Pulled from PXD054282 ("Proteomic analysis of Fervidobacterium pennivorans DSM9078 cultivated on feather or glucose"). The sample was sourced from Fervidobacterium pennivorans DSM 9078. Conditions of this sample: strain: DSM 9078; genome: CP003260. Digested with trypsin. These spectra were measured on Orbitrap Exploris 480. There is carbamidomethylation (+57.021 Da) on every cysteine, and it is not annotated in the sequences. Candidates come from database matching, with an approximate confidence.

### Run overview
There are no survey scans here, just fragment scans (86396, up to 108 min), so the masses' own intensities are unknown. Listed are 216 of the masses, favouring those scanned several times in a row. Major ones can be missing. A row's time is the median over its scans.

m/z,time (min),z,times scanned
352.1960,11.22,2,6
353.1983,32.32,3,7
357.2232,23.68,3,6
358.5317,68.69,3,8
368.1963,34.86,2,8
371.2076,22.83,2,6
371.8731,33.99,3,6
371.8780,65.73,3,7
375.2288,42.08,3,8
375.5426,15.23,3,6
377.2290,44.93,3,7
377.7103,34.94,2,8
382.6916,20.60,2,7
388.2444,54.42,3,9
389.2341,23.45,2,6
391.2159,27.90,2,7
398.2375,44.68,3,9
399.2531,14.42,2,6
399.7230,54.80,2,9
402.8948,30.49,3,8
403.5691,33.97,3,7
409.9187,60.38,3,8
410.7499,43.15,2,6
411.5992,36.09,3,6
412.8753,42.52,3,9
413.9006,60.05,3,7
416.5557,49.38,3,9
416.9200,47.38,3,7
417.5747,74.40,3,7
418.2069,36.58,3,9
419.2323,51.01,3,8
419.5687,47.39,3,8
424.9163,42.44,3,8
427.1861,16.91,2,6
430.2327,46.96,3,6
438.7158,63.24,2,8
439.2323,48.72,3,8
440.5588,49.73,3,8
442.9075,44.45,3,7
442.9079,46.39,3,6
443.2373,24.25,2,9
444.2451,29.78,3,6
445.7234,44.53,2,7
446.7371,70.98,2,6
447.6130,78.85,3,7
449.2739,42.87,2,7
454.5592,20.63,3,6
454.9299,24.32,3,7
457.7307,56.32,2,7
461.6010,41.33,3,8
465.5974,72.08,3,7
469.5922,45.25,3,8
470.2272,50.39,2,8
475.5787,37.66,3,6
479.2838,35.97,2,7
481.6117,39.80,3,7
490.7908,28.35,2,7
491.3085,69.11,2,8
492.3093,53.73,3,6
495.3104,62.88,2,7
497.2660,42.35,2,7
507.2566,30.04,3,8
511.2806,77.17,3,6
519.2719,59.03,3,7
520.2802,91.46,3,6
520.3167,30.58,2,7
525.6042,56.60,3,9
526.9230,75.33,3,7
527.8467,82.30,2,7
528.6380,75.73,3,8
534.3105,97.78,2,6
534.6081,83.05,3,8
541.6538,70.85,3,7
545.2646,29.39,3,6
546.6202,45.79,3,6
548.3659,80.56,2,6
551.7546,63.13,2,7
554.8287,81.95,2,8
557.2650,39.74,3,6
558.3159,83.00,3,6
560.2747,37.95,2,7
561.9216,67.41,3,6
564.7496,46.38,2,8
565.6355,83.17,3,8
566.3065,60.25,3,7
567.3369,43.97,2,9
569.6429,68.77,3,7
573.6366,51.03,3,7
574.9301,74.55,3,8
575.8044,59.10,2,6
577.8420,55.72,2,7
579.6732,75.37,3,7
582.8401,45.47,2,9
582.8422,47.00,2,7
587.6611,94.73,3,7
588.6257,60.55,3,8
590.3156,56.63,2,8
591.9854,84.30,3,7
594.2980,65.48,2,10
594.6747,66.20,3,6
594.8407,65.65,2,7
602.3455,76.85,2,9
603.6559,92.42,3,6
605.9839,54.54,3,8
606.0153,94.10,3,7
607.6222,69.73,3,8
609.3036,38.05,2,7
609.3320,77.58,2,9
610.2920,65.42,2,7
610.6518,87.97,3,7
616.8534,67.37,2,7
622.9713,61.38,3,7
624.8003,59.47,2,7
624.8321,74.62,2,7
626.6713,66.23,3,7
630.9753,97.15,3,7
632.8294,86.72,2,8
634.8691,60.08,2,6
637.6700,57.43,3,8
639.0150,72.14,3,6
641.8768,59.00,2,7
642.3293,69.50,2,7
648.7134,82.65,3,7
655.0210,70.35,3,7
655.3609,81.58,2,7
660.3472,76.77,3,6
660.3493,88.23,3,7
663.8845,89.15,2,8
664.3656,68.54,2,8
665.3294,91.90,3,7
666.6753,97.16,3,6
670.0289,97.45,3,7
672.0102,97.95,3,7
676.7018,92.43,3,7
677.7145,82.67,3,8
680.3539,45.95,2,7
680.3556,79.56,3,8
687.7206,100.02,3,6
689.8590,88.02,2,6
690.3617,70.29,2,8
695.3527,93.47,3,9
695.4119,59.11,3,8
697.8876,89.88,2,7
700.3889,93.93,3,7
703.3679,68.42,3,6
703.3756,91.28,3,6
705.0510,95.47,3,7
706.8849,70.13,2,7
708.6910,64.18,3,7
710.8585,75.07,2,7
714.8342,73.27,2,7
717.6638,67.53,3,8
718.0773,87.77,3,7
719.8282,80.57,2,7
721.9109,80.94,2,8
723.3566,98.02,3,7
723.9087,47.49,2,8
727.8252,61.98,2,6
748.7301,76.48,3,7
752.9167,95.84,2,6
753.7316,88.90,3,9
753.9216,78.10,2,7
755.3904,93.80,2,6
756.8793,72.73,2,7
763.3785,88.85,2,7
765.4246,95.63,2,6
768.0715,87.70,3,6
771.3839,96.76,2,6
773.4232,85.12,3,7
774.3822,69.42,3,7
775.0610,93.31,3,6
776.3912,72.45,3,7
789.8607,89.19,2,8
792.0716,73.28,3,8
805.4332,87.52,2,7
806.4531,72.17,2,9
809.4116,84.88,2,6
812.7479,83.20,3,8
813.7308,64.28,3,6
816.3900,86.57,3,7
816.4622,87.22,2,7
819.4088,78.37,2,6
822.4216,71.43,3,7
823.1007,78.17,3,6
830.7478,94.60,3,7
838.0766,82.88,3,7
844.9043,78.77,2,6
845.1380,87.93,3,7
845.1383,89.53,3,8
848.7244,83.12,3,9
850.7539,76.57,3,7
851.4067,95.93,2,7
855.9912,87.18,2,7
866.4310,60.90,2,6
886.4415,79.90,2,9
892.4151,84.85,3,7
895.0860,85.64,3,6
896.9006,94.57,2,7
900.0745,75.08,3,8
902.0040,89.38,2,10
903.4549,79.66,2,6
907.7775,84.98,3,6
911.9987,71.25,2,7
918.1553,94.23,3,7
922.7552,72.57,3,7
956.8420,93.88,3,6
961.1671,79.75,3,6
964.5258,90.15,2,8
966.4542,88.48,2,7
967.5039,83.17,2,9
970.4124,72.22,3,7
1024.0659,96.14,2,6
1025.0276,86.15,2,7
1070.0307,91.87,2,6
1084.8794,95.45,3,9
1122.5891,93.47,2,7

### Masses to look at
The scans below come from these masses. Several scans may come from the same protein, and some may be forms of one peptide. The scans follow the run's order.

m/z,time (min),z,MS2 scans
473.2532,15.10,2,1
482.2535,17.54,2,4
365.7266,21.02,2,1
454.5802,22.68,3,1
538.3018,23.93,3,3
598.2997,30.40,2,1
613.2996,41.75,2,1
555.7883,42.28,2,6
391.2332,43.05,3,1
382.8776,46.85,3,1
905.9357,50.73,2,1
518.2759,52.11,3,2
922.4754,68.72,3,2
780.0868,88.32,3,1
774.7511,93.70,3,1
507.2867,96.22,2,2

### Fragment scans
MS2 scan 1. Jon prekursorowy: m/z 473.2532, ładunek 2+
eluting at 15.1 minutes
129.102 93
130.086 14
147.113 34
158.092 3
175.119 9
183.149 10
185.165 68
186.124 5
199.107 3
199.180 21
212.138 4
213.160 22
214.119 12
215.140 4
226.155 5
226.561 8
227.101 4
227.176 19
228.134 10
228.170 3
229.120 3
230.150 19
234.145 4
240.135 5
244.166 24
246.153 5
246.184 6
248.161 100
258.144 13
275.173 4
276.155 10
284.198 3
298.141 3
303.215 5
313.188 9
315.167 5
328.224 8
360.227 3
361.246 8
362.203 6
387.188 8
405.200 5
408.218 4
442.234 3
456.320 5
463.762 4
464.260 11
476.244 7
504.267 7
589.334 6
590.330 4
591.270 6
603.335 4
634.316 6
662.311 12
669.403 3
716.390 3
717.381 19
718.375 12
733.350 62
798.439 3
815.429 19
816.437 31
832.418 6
Candidate sequences:
- LVAADNSGAK	high
Source protein: Large ribosomal subunit protein uL14 (rplN, H9UD87)
Annotation:
129.102 → y1-H2O
130.086 → y1-NH3
147.113 → y1
185.165 → a2
213.160 → b2
258.144 → y3-NH3
275.173 → y3
284.198 → b3
362.203 → y4
476.244 → y5
591.270 → y6
662.311 → y7
733.350 → y8
832.418 → y9

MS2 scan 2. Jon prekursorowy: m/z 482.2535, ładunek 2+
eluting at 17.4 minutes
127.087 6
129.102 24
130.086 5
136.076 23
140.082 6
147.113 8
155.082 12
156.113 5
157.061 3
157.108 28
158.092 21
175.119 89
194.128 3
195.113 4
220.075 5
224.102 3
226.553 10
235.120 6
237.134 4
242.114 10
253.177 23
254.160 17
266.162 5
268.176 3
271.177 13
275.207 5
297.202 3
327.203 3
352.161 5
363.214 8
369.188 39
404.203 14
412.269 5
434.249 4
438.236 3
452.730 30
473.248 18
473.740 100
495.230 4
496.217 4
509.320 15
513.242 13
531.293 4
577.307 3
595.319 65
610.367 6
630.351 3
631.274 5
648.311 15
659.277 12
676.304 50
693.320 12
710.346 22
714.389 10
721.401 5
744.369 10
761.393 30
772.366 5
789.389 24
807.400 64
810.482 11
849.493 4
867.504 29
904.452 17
Candidate sequences:
- RPDGSYIR	high
Source protein: Large ribosomal subunit protein uL14 (rplN, H9UD87)
Annotation:
136.076 → immonium Y
157.108 → y1-H2O
158.092 → y1-NH3
175.119 → y1
237.134 → b2-NH3
254.160 → b2
271.177 → y2-NH3
352.161 → b3-NH3
369.188 → b3
404.203 → y7²⁺
473.248 → parent-H2O²⁺
473.740 → parent-NH3²⁺
495.230 → b5-H2O
496.217 → b5-NH3
513.242 → b5
577.307 → y5-H2O
595.319 → y5
648.311 → a6
659.277 → b6-NH3
676.304 → b6
693.320 → y6-NH3
710.346 → y6
761.393 → a7
772.366 → b7-NH3
789.389 → b7
807.400 → y7

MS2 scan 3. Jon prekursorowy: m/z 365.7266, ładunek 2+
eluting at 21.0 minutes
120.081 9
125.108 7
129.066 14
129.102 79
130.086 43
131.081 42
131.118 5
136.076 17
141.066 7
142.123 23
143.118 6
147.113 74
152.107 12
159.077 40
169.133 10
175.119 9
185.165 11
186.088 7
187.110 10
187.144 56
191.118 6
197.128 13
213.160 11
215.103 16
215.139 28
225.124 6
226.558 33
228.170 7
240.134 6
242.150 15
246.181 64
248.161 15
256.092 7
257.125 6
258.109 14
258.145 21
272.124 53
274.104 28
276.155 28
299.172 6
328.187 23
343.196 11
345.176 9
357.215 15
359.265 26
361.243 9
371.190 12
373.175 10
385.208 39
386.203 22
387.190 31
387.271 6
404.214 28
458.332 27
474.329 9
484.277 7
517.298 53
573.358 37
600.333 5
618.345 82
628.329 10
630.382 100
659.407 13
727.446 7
Candidate sequences:
- AGQLLTK	fairly high
Source protein: Type-4 uracil-DNA glycosylase (Ferpe_0382, H9UAH9)
Annotation:
129.066 → b2
129.102 → y1-H2O
130.086 → y1-NH3
147.113 → y1
248.161 → y2
257.125 → b3
357.215 → parent-NH3²⁺
361.243 → y3
474.329 → y4
659.407 → y6
Probable second peptide in the scan: TGDVIVK [z=2] - b2 159.077, y2 246.181, b3 274.104, y3 359.265, b4 373.175, y4 458.332, y5 573.358, y6 630.382

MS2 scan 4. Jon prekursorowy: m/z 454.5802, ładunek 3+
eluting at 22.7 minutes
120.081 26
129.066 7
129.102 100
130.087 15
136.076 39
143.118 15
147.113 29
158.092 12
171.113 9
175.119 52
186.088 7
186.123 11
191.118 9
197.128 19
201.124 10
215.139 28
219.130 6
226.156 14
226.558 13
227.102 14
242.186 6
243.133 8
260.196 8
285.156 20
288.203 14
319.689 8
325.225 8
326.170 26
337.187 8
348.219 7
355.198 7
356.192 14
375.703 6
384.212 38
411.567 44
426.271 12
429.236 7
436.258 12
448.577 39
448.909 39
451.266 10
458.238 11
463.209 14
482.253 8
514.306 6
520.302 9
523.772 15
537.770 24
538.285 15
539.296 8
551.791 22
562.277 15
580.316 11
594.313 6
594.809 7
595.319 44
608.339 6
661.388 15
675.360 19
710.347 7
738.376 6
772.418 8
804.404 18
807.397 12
Compared with scan 2, this peptide measures about 398.23 Da heavier. Shared peaks include scan 2's y1, y5, y6 and y7.
Candidate sequences:
- EIRRPDGSYIR	high
Source protein: Large ribosomal subunit protein uL14 (rplN, H9UD87)
Annotation:
136.076 → immonium Y
158.092 → y1-NH3
175.119 → y1
191.118 → b3-H2O²⁺
215.139 → a2
243.133 → b2
288.203 → y2
384.212 → b6²⁺
411.567 → y10³⁺
448.577 → parent-H2O³⁺
448.909 → parent-NH3³⁺
451.266 → y3
482.253 → y8²⁺
537.770 → b9²⁺
551.791 → y9-NH3²⁺
594.313 → b10²⁺
594.809 → b10²⁺ iso1
595.319 → y5
608.339 → y10-NH3²⁺
710.347 → y6
807.397 → y7
Probable second peptide in the scan: LEEGKEIVCQR [z=3] - y3 463.209, y4 562.277, y5 675.360, y6 804.404

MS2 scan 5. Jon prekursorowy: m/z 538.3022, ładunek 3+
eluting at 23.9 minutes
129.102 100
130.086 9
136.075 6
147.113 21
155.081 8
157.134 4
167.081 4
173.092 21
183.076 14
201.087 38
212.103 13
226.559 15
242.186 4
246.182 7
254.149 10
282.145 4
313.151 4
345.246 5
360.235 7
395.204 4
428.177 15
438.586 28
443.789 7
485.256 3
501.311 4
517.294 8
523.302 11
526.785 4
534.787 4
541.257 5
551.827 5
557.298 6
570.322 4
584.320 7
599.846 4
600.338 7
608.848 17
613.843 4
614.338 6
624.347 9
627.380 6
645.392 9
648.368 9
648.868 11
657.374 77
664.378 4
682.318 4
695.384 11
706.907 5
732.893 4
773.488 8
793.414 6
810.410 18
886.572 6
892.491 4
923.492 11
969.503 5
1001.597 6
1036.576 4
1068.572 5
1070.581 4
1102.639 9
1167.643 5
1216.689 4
Candidate sequences:
- EAVPNTDIKKGDVVK	high
Source protein: Large ribosomal subunit protein uL14 (rplN, H9UD87)
Annotation:
129.102 → y1-H2O
130.086 → y1-NH3
147.113 → y1
173.092 → a2
183.076 → b2-H2O
201.087 → b2
212.103 → int. PN
242.186 → int. IK
246.182 → y2
282.145 → b3-H2O
313.151 → int. PNT
345.246 → y3
428.177 → int. PNTD
438.586 → y12³⁺
443.789 → y8²⁺
517.294 → y5
551.827 → y10²⁺
599.846 → y11-H2O²⁺
600.338 → y11-NH3²⁺
608.848 → y11²⁺
627.380 → y6-H2O
645.392 → y6
648.368 → y12-H2O²⁺
648.868 → y12-H2O²⁺ iso1
657.374 → y12²⁺
706.907 → y13²⁺
773.488 → y7
886.572 → y8
1001.597 → y9
1102.639 → y10
1216.689 → y11

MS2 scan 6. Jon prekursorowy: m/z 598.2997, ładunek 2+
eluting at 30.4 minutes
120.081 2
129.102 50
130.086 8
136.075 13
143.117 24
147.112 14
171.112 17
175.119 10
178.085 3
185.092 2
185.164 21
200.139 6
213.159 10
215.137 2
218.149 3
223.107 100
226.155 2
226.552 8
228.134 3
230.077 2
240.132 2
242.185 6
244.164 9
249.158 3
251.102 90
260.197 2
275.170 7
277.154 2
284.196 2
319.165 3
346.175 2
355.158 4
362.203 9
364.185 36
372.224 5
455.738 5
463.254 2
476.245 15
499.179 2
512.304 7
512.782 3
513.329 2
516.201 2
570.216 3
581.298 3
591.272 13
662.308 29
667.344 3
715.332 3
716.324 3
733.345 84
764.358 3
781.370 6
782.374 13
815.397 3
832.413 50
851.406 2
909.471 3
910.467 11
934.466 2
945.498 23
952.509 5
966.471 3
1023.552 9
Against scan 1, this peptide measures about 250.09 Da heavier. Recurring here: that scan's y1, y3, y4, y5, y6, y7, y8 and y9. Moved by the same mass: scan 1's b2 to 463.254 (b4 here).
Candidate sequences:
- SYLVAADNSGAK	high
Source protein: Large ribosomal subunit protein uL14 (rplN, H9UD87)
Annotation:
129.102 → y1-H2O
130.086 → y1-NH3
136.075 → immonium Y
143.117 → int. VA-CO
147.112 → y1
171.112 → int. VA
185.164 → int. LV-CO
200.139 → y2-H2O
213.159 → int. LV
218.149 → y2
223.107 → a2
230.077 → int. DN
249.158 → int. YL-CO
251.102 → b2
275.170 → y3
277.154 → int. YL
284.196 → int. LVA
346.175 → b3-H2O
362.203 → y4
364.185 → b3
463.254 → b4
476.245 → y5
591.272 → y6
662.308 → y7
715.332 → y8-H2O
716.324 → y8-NH3
733.345 → y8
832.413 → y9
945.498 → y10

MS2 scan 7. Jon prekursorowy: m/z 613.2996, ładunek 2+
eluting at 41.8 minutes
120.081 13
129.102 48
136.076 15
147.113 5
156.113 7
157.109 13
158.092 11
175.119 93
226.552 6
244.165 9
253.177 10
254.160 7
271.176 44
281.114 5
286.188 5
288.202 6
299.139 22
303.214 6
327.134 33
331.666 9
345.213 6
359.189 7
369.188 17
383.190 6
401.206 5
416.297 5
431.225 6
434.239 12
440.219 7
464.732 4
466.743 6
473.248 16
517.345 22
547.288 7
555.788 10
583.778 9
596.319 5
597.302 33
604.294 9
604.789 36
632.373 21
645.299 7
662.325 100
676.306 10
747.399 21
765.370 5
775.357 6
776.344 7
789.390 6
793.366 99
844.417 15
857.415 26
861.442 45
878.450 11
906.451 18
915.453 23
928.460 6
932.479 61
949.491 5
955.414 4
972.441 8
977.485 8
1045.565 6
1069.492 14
Relative to scan 2, the neutral mass is about 262.09 Da heavier. Shared peaks include scan 2's b2, b3, b6 and b7. Shifted by that mass: scan 2's y5 to 857.415 (y7 here), y6 to 972.441 (y8 here), y7 to 1069.492 (y9 here).
Candidate sequences:
- RPDGSYIRFD	fairly high
Source protein: Large ribosomal subunit protein uL14 (rplN, H9UD87)
Annotation:
120.081 → immonium F
136.076 → immonium Y
254.160 → b2
281.114 → y2
369.188 → b3
464.732 → b8-NH3²⁺
473.248 → b8²⁺
604.294 → parent-H2O²⁺
604.789 → parent-NH3²⁺
676.306 → b6
789.390 → b7
857.415 → y7
928.460 → b8-NH3
955.414 → y8-NH3
972.441 → y8
1069.492 → y9

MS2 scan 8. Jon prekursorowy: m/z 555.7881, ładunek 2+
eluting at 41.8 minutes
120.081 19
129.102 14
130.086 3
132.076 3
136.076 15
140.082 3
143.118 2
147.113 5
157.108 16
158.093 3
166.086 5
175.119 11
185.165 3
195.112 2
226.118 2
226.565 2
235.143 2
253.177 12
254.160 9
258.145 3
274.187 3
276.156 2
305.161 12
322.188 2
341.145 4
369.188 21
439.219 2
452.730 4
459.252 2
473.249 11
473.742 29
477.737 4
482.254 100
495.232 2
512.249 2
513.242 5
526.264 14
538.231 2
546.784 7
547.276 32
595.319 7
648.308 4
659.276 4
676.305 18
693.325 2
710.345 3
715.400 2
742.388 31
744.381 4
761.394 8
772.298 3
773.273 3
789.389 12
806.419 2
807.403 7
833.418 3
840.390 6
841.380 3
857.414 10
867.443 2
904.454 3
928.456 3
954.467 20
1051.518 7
Relative to scan 7, the neutral mass is about 115.02 Da lighter. Recurring here: scan 7's b2, b3, b6, b7 and b8²⁺. Shifted by that mass: scan 7's y2 to 166.086 (y1 here), y7 to 742.388 (y6 here), y8 to 857.414 (y7 here), y9 to 954.467 (y8 here).
Candidate sequences:
- RPDGSYIRF	high
Source protein: Large ribosomal subunit protein uL14 (rplN, H9UD87)
Annotation:
120.081 → immonium F
136.076 → immonium Y
166.086 → y1
254.160 → b2
305.161 → y2-NH3
322.188 → y2
369.188 → b3
473.249 → b8²⁺
477.737 → y8²⁺
495.232 → b5-H2O
513.242 → b5
546.784 → parent-H2O²⁺
547.276 → parent-NH3²⁺
648.308 → a6
659.276 → b6-NH3
676.305 → b6
742.388 → y6
761.394 → a7
789.389 → b7
840.390 → y7-NH3
857.414 → y7
928.456 → b8-NH3
954.467 → y8

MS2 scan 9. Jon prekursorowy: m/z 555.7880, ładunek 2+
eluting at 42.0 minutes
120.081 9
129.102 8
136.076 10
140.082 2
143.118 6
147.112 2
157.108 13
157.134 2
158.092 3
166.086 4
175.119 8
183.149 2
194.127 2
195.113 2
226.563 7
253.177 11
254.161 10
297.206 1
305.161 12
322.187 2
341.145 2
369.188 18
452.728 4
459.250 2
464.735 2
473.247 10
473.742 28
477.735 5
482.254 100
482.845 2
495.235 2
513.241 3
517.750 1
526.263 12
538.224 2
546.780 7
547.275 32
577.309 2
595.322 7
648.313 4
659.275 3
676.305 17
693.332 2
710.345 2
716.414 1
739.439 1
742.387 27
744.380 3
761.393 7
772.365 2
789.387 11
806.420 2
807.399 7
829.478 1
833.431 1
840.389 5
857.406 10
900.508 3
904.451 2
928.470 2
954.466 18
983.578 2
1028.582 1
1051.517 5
Same precursor as scan 8 and at about the same time. Recurring here: that scan's b7, b8²⁺, y1, y2, y6, y7, y8 and y8²⁺.
Candidate sequences:
- RPDGSYIRF	high
Source protein: Large ribosomal subunit protein uL14 (rplN, H9UD87)
Annotation:
120.081 → immonium F
136.076 → immonium Y
166.086 → y1
254.161 → b2
305.161 → y2-NH3
322.187 → y2
369.188 → b3
464.735 → b8-NH3²⁺
473.247 → b8²⁺
477.735 → y8²⁺
495.235 → b5-H2O
513.241 → b5
546.780 → parent-H2O²⁺
547.275 → parent-NH3²⁺
648.313 → a6
659.275 → b6-NH3
676.305 → b6
742.387 → y6
761.393 → a7
772.365 → b7-NH3
789.387 → b7
840.389 → y7-NH3
857.406 → y7
928.470 → b8-NH3
954.466 → y8

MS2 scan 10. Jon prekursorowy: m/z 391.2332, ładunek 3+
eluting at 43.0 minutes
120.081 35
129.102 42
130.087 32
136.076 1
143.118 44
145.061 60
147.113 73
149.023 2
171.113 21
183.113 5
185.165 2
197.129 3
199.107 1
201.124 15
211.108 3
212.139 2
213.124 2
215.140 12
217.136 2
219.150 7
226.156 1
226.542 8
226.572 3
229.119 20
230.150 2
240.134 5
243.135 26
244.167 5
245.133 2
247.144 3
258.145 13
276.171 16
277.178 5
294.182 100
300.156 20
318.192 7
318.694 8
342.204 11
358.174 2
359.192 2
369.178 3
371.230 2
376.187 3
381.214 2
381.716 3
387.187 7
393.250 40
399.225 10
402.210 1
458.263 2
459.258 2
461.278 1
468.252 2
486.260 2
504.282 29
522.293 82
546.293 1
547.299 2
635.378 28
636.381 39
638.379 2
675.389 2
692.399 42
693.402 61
Candidate sequences: unknown
Seems to contain ions of: SGIEVFK [z=2] - b2 145.061, y1 147.113, b3 258.145, y2 294.182, b4 387.187, y3 393.250, b5 486.260, y4 522.293, y5 635.378, y6 692.399

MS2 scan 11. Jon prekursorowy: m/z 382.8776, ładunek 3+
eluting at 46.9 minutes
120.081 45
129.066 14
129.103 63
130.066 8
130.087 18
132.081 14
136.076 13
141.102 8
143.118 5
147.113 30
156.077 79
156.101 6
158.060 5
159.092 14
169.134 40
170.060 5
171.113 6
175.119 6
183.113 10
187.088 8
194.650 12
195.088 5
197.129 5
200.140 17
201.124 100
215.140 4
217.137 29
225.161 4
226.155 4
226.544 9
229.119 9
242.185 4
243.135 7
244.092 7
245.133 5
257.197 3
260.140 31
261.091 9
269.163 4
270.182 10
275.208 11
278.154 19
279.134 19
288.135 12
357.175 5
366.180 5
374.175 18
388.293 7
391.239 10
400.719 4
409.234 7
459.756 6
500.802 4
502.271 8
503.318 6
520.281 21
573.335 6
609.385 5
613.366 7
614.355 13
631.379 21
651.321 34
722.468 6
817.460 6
Candidate sequences:
- DLTWQDIKK	high
Source protein: Type-4 uracil-DNA glycosylase (Ferpe_0382, H9UAH9)
Annotation:
129.103 → y1-H2O
130.087 → y1-NH3
147.113 → y1
159.092 → immonium W
194.650 → y3²⁺
201.124 → a2
229.119 → b2
257.197 → y2-H2O
275.208 → y2
357.175 → int. QDI
388.293 → y3
400.719 → y6-NH3²⁺
409.234 → y6²⁺
459.756 → y7²⁺
503.318 → y4
613.366 → y5-H2O
614.355 → y5-NH3
631.379 → y5
817.460 → y6

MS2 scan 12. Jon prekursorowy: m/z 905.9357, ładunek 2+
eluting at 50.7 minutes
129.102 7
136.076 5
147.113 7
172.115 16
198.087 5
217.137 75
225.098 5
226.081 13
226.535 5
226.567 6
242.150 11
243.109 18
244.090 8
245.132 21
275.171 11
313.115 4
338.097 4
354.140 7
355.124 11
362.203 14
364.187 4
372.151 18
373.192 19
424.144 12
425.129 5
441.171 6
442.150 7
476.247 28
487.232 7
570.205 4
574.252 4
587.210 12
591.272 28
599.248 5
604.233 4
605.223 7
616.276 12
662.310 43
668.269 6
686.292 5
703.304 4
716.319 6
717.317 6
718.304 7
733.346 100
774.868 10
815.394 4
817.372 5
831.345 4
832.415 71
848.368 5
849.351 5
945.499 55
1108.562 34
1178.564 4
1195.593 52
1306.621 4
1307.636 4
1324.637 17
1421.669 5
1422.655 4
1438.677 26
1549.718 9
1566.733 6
Against scan 6, the neutral mass is about 615.27 Da heavier. The peaks in common include scan 6's y3, y4, y5, y6, y7, y8, y9 and y10.
Candidate sequences:
- MIQNESYLVAADNSGAK	high
Source protein: Large ribosomal subunit protein uL14 (rplN, H9UD87)
Annotation:
129.102 → y1-H2O
136.076 → immonium Y
147.113 → y1
217.137 → a2
226.081 → int. NE-H2O
242.150 → int. IQ
243.109 → int. QN
244.090 → int. NE
245.132 → b2
275.171 → y3
354.140 → int. QNE-H2O
362.203 → y4
364.187 → int. SYL
372.151 → int. QNE
373.192 → b3
476.247 → y5
487.232 → b4
574.252 → y6-NH3
591.272 → y6
599.248 → b5-NH3
616.276 → b5
662.310 → y7
703.304 → b6
716.319 → y8-NH3
733.346 → y8
774.868 → y15-H2O²⁺
815.394 → y9-NH3
832.415 → y9
849.351 → b7-NH3
945.499 → y10
1108.562 → y11
1178.564 → y12-NH3
1195.593 → y12
1306.621 → y13-H2O
1324.637 → y13
1438.677 → y14
1549.718 → y15-NH3
1566.733 → y15

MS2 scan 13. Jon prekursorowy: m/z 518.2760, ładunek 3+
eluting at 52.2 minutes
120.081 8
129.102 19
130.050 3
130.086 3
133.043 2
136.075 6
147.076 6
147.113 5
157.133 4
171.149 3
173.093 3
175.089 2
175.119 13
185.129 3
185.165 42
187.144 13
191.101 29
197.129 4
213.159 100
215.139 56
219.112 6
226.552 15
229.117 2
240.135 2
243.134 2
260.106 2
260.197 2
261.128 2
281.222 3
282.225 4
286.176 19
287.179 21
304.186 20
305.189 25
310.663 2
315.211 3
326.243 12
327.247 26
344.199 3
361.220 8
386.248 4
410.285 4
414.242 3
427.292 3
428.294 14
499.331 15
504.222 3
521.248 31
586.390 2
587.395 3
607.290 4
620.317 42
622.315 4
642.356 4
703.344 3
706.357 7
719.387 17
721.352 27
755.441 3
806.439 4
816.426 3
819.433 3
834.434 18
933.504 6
Candidate sequences:
- KYGTVGDIVVCSVR	fairly high
Source protein: Large ribosomal subunit protein uL14 (rplN, H9UD87)
Annotation:
133.043 → immonium C(cam)
136.075 → immonium Y
175.119 → y1
261.128 → y4²⁺
310.663 → y5²⁺
361.220 → y3
504.222 → y4-NH3
521.248 → y4
620.317 → y5
703.344 → b7-H2O
719.387 → y6
721.352 → b7
806.439 → a8
816.426 → b8-H2O
834.434 → b8
933.504 → b9

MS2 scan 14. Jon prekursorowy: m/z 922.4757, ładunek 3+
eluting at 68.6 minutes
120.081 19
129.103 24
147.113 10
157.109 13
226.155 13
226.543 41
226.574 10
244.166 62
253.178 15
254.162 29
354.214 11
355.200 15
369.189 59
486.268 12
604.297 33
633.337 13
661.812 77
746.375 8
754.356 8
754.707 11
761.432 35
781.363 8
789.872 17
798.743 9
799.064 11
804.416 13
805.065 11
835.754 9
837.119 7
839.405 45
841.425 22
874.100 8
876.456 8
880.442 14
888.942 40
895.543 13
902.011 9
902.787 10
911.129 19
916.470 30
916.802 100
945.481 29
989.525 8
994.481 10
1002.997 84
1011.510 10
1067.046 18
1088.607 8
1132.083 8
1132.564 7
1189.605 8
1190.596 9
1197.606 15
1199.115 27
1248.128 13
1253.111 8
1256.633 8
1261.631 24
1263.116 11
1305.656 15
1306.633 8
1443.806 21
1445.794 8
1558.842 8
Candidate sequences:
- RPDGSYIRFDDNAAVVLDKFNQPK	high
Source protein: Large ribosomal subunit protein uL14 (rplN, H9UD87)
Annotation:
120.081 → immonium F
129.103 → y1-H2O
147.113 → y1
226.155 → y2-H2O
244.166 → y2
254.162 → b2
354.214 → y3-H2O
355.200 → y3-NH3
369.189 → b3
486.268 → y4
604.297 → b10²⁺
633.337 → y5
661.812 → b11²⁺
754.356 → b13²⁺
761.432 → y6
781.363 → b14-NH3²⁺
789.872 → b14²⁺
839.405 → b15²⁺
876.456 → y7
888.942 → b16²⁺
916.470 → parent-H2O³⁺
916.802 → parent-NH3³⁺
945.481 → b8
994.481 → b18-NH3²⁺
1002.997 → b18²⁺
1067.046 → b19²⁺
1088.607 → y9
1190.596 → y21-NH3²⁺
1197.606 → b21²⁺
1199.115 → y21²⁺
1248.128 → y22-NH3²⁺
1253.111 → b22-NH3²⁺
1256.633 → y22²⁺
1261.631 → b22²⁺
1443.806 → y13
1558.842 → y14

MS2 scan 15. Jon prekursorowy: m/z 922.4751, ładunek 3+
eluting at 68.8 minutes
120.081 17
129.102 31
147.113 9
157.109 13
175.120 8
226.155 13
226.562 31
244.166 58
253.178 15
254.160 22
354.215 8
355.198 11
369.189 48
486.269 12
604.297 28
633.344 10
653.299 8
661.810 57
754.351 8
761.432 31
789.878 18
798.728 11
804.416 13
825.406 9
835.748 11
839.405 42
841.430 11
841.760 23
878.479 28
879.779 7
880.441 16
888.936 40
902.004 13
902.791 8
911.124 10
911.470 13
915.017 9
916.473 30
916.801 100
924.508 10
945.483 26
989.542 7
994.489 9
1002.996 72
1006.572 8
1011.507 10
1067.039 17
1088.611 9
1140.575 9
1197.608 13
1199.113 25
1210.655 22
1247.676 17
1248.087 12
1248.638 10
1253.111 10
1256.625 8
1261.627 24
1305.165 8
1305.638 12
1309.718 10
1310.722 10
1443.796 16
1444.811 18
The same precursor as scan 14 and at about the same time. The peaks in common include scan 14's y2, y4, y5, y6, y9, y13, y21²⁺ and y22²⁺.
Candidate sequences:
- RPDGSYIRFDDNAAVVLDKFNQPK	high
Source protein: Large ribosomal subunit protein uL14 (rplN, H9UD87)
Annotation:
120.081 → immonium F
129.102 → y1-H2O
147.113 → y1
226.155 → y2-H2O
244.166 → y2
254.160 → b2
354.215 → y3-H2O
355.198 → y3-NH3
369.189 → b3
486.269 → y4
604.297 → b10²⁺
633.344 → y5
653.299 → b11-NH3²⁺
661.810 → b11²⁺
754.351 → b13²⁺
761.432 → y6
789.878 → b14²⁺
839.405 → b15²⁺
888.936 → b16²⁺
916.473 → parent-H2O³⁺
916.801 → parent-NH3³⁺
945.483 → b8
989.542 → y8
994.489 → b18-NH3²⁺
1002.996 → b18²⁺
1067.039 → b19²⁺
1088.611 → y9
1140.575 → b20²⁺
1197.608 → b21²⁺
1199.113 → y21²⁺
1253.111 → b22-NH3²⁺
1256.625 → y22²⁺
1261.627 → b22²⁺
1305.165 → y23²⁺
1443.796 → y13
1444.811 → y13 iso1

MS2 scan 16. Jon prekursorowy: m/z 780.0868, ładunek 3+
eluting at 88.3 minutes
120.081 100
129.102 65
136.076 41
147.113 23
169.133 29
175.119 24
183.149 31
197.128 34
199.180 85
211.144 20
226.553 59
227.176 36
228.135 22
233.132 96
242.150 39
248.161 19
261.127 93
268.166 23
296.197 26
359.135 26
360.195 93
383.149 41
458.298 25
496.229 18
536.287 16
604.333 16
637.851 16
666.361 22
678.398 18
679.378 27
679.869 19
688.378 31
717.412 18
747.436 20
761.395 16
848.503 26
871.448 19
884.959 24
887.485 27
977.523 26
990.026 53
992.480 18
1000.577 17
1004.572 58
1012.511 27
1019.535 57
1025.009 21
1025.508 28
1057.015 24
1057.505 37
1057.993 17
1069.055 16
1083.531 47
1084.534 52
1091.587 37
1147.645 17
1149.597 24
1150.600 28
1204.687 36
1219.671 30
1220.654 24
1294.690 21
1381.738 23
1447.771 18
Candidate sequences:
- M(+15.99)IVPLGSTAASFFLGKDEPITK	high
Source protein: Type-4 uracil-DNA glycosylase (Ferpe_0382, H9UAH9)
Annotation:
120.081 → immonium F
129.102 → y1-H2O
147.113 → y1
197.128 → b2-CH4SO
233.132 → a2
248.161 → y2
261.127 → b2
268.166 → int. PLG
296.197 → b3-CH4SO
360.195 → b3
458.298 → y4
884.959 → y17²⁺
887.485 → y8
990.026 → y19²⁺
1000.577 → y9
1147.645 → y10
1381.738 → y12

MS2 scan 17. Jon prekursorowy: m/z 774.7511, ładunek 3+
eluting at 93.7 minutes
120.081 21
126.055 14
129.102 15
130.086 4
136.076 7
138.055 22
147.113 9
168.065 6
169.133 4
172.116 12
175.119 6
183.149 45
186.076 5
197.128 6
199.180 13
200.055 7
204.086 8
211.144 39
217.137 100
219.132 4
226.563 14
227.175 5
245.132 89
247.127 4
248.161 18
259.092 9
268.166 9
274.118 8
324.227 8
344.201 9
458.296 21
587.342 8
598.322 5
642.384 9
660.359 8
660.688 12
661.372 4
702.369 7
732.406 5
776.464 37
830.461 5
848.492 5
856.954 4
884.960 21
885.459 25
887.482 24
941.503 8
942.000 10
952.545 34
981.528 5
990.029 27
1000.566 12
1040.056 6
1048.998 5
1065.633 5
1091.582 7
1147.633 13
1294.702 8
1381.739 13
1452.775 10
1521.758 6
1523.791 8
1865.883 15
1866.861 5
Compared with scan 16, this peptide measures about 16.01 Da lighter. Recurring here: that scan's y2, y4, y8, y9, y10, y12, y17²⁺ and y19²⁺.
Candidate sequences:
- MIVPLGSTAASFFLGKDEPITK	high
Source protein: Type-4 uracil-DNA glycosylase (Ferpe_0382, H9UAH9)
Annotation:
120.081 → immonium F
129.102 → y1-H2O
130.086 → y1-NH3
147.113 → y1
169.133 → int. VP-CO
183.149 → int. PL-CO
197.128 → int. VP
211.144 → int. PL
217.137 → a2
245.132 → b2
248.161 → y2
268.166 → int. PLG
344.201 → b3
458.296 → y4
587.342 → y5
702.369 → y6
830.461 → y7
884.960 → y17²⁺
885.459 → y17²⁺ iso1
887.482 → y8
941.503 → b10
990.029 → y19²⁺
1000.566 → y9
1147.633 → y10
1294.702 → y11
1381.739 → y12
1452.775 → y13

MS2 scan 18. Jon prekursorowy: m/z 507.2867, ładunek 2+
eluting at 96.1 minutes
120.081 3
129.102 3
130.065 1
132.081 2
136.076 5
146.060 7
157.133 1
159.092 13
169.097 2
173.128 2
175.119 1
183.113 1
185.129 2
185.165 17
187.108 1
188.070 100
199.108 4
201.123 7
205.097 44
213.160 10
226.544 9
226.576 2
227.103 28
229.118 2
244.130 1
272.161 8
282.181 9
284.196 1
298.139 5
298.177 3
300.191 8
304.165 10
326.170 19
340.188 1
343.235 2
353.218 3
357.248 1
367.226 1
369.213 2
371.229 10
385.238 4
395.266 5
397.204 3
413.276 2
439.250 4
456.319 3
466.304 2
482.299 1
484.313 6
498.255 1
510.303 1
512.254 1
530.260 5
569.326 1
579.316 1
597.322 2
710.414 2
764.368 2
Candidate sequences:
- IVSLAPEVW	high
Source protein: Large ribosomal subunit protein uL14 (rplN, H9UD87)
Annotation:
159.092 → immonium W
185.165 → a2
205.097 → y1
213.160 → b2
272.161 → int. SLA
282.181 → b3-H2O
298.139 → int. APE
300.191 → b3
304.165 → y2
326.170 → int. PEV
369.213 → int. SLAP
371.229 → int. VSLA
395.266 → b4-H2O
413.276 → b4
456.319 → a5
466.304 → b5-H2O
484.313 → b5
512.254 → y4-H2O
530.260 → y4
710.414 → b7

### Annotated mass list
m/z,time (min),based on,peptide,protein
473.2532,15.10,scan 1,LVAADNSGAK,rplN
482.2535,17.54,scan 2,RPDGSYIR,rplN
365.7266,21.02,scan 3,AGQLLTK,Type-4 uracil-DNA glycosylase (H9UAH9)
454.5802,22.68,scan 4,EIRRPDGSYIR,rplN
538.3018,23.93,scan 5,EAVPNTDIKKGDVVK,rplN
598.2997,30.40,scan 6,SYLVAADNSGAK,rplN
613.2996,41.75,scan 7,RPDGSYIRFD,rplN
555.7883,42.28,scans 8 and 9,RPDGSYIRF,rplN
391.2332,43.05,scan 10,unlabelled,-
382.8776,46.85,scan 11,DLTWQDIKK,Type-4 uracil-DNA glycosylase (H9UAH9)
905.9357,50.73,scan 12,MIQNESYLVAADNSGAK,rplN
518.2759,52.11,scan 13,KYGTVGDIVVCSVR,rplN
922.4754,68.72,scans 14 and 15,RPDGSYIRFDDNAAVVLDKFNQPK,rplN
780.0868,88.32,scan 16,M(+15.99)IVPLGSTAASFFLGKDEPITK,Type-4 uracil-DNA glycosylase (H9UAH9)
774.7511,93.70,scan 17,MIVPLGSTAASFFLGKDEPITK,Type-4 uracil-DNA glycosylase (H9UAH9)
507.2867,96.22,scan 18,IVSLAPEVW,rplN

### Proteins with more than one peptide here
- Scans 1, 2, 4, 5, 6, 7, 8, 9, 12, 13, 14, 15 and 18: 11 peptides of Large ribosomal subunit protein uL14 (rplN, H9UD87). These scans cover residues 1-17, 31-59, 68-94 and 114-122 of its 122 residues.
- Scans 3, 11, 16 and 17: 3 peptides of Type-4 uracil-DNA glycosylase (Ferpe_0382, H9UAH9). These scans cover residues 62-68, 119-140 and 176-184 of its 197 residues.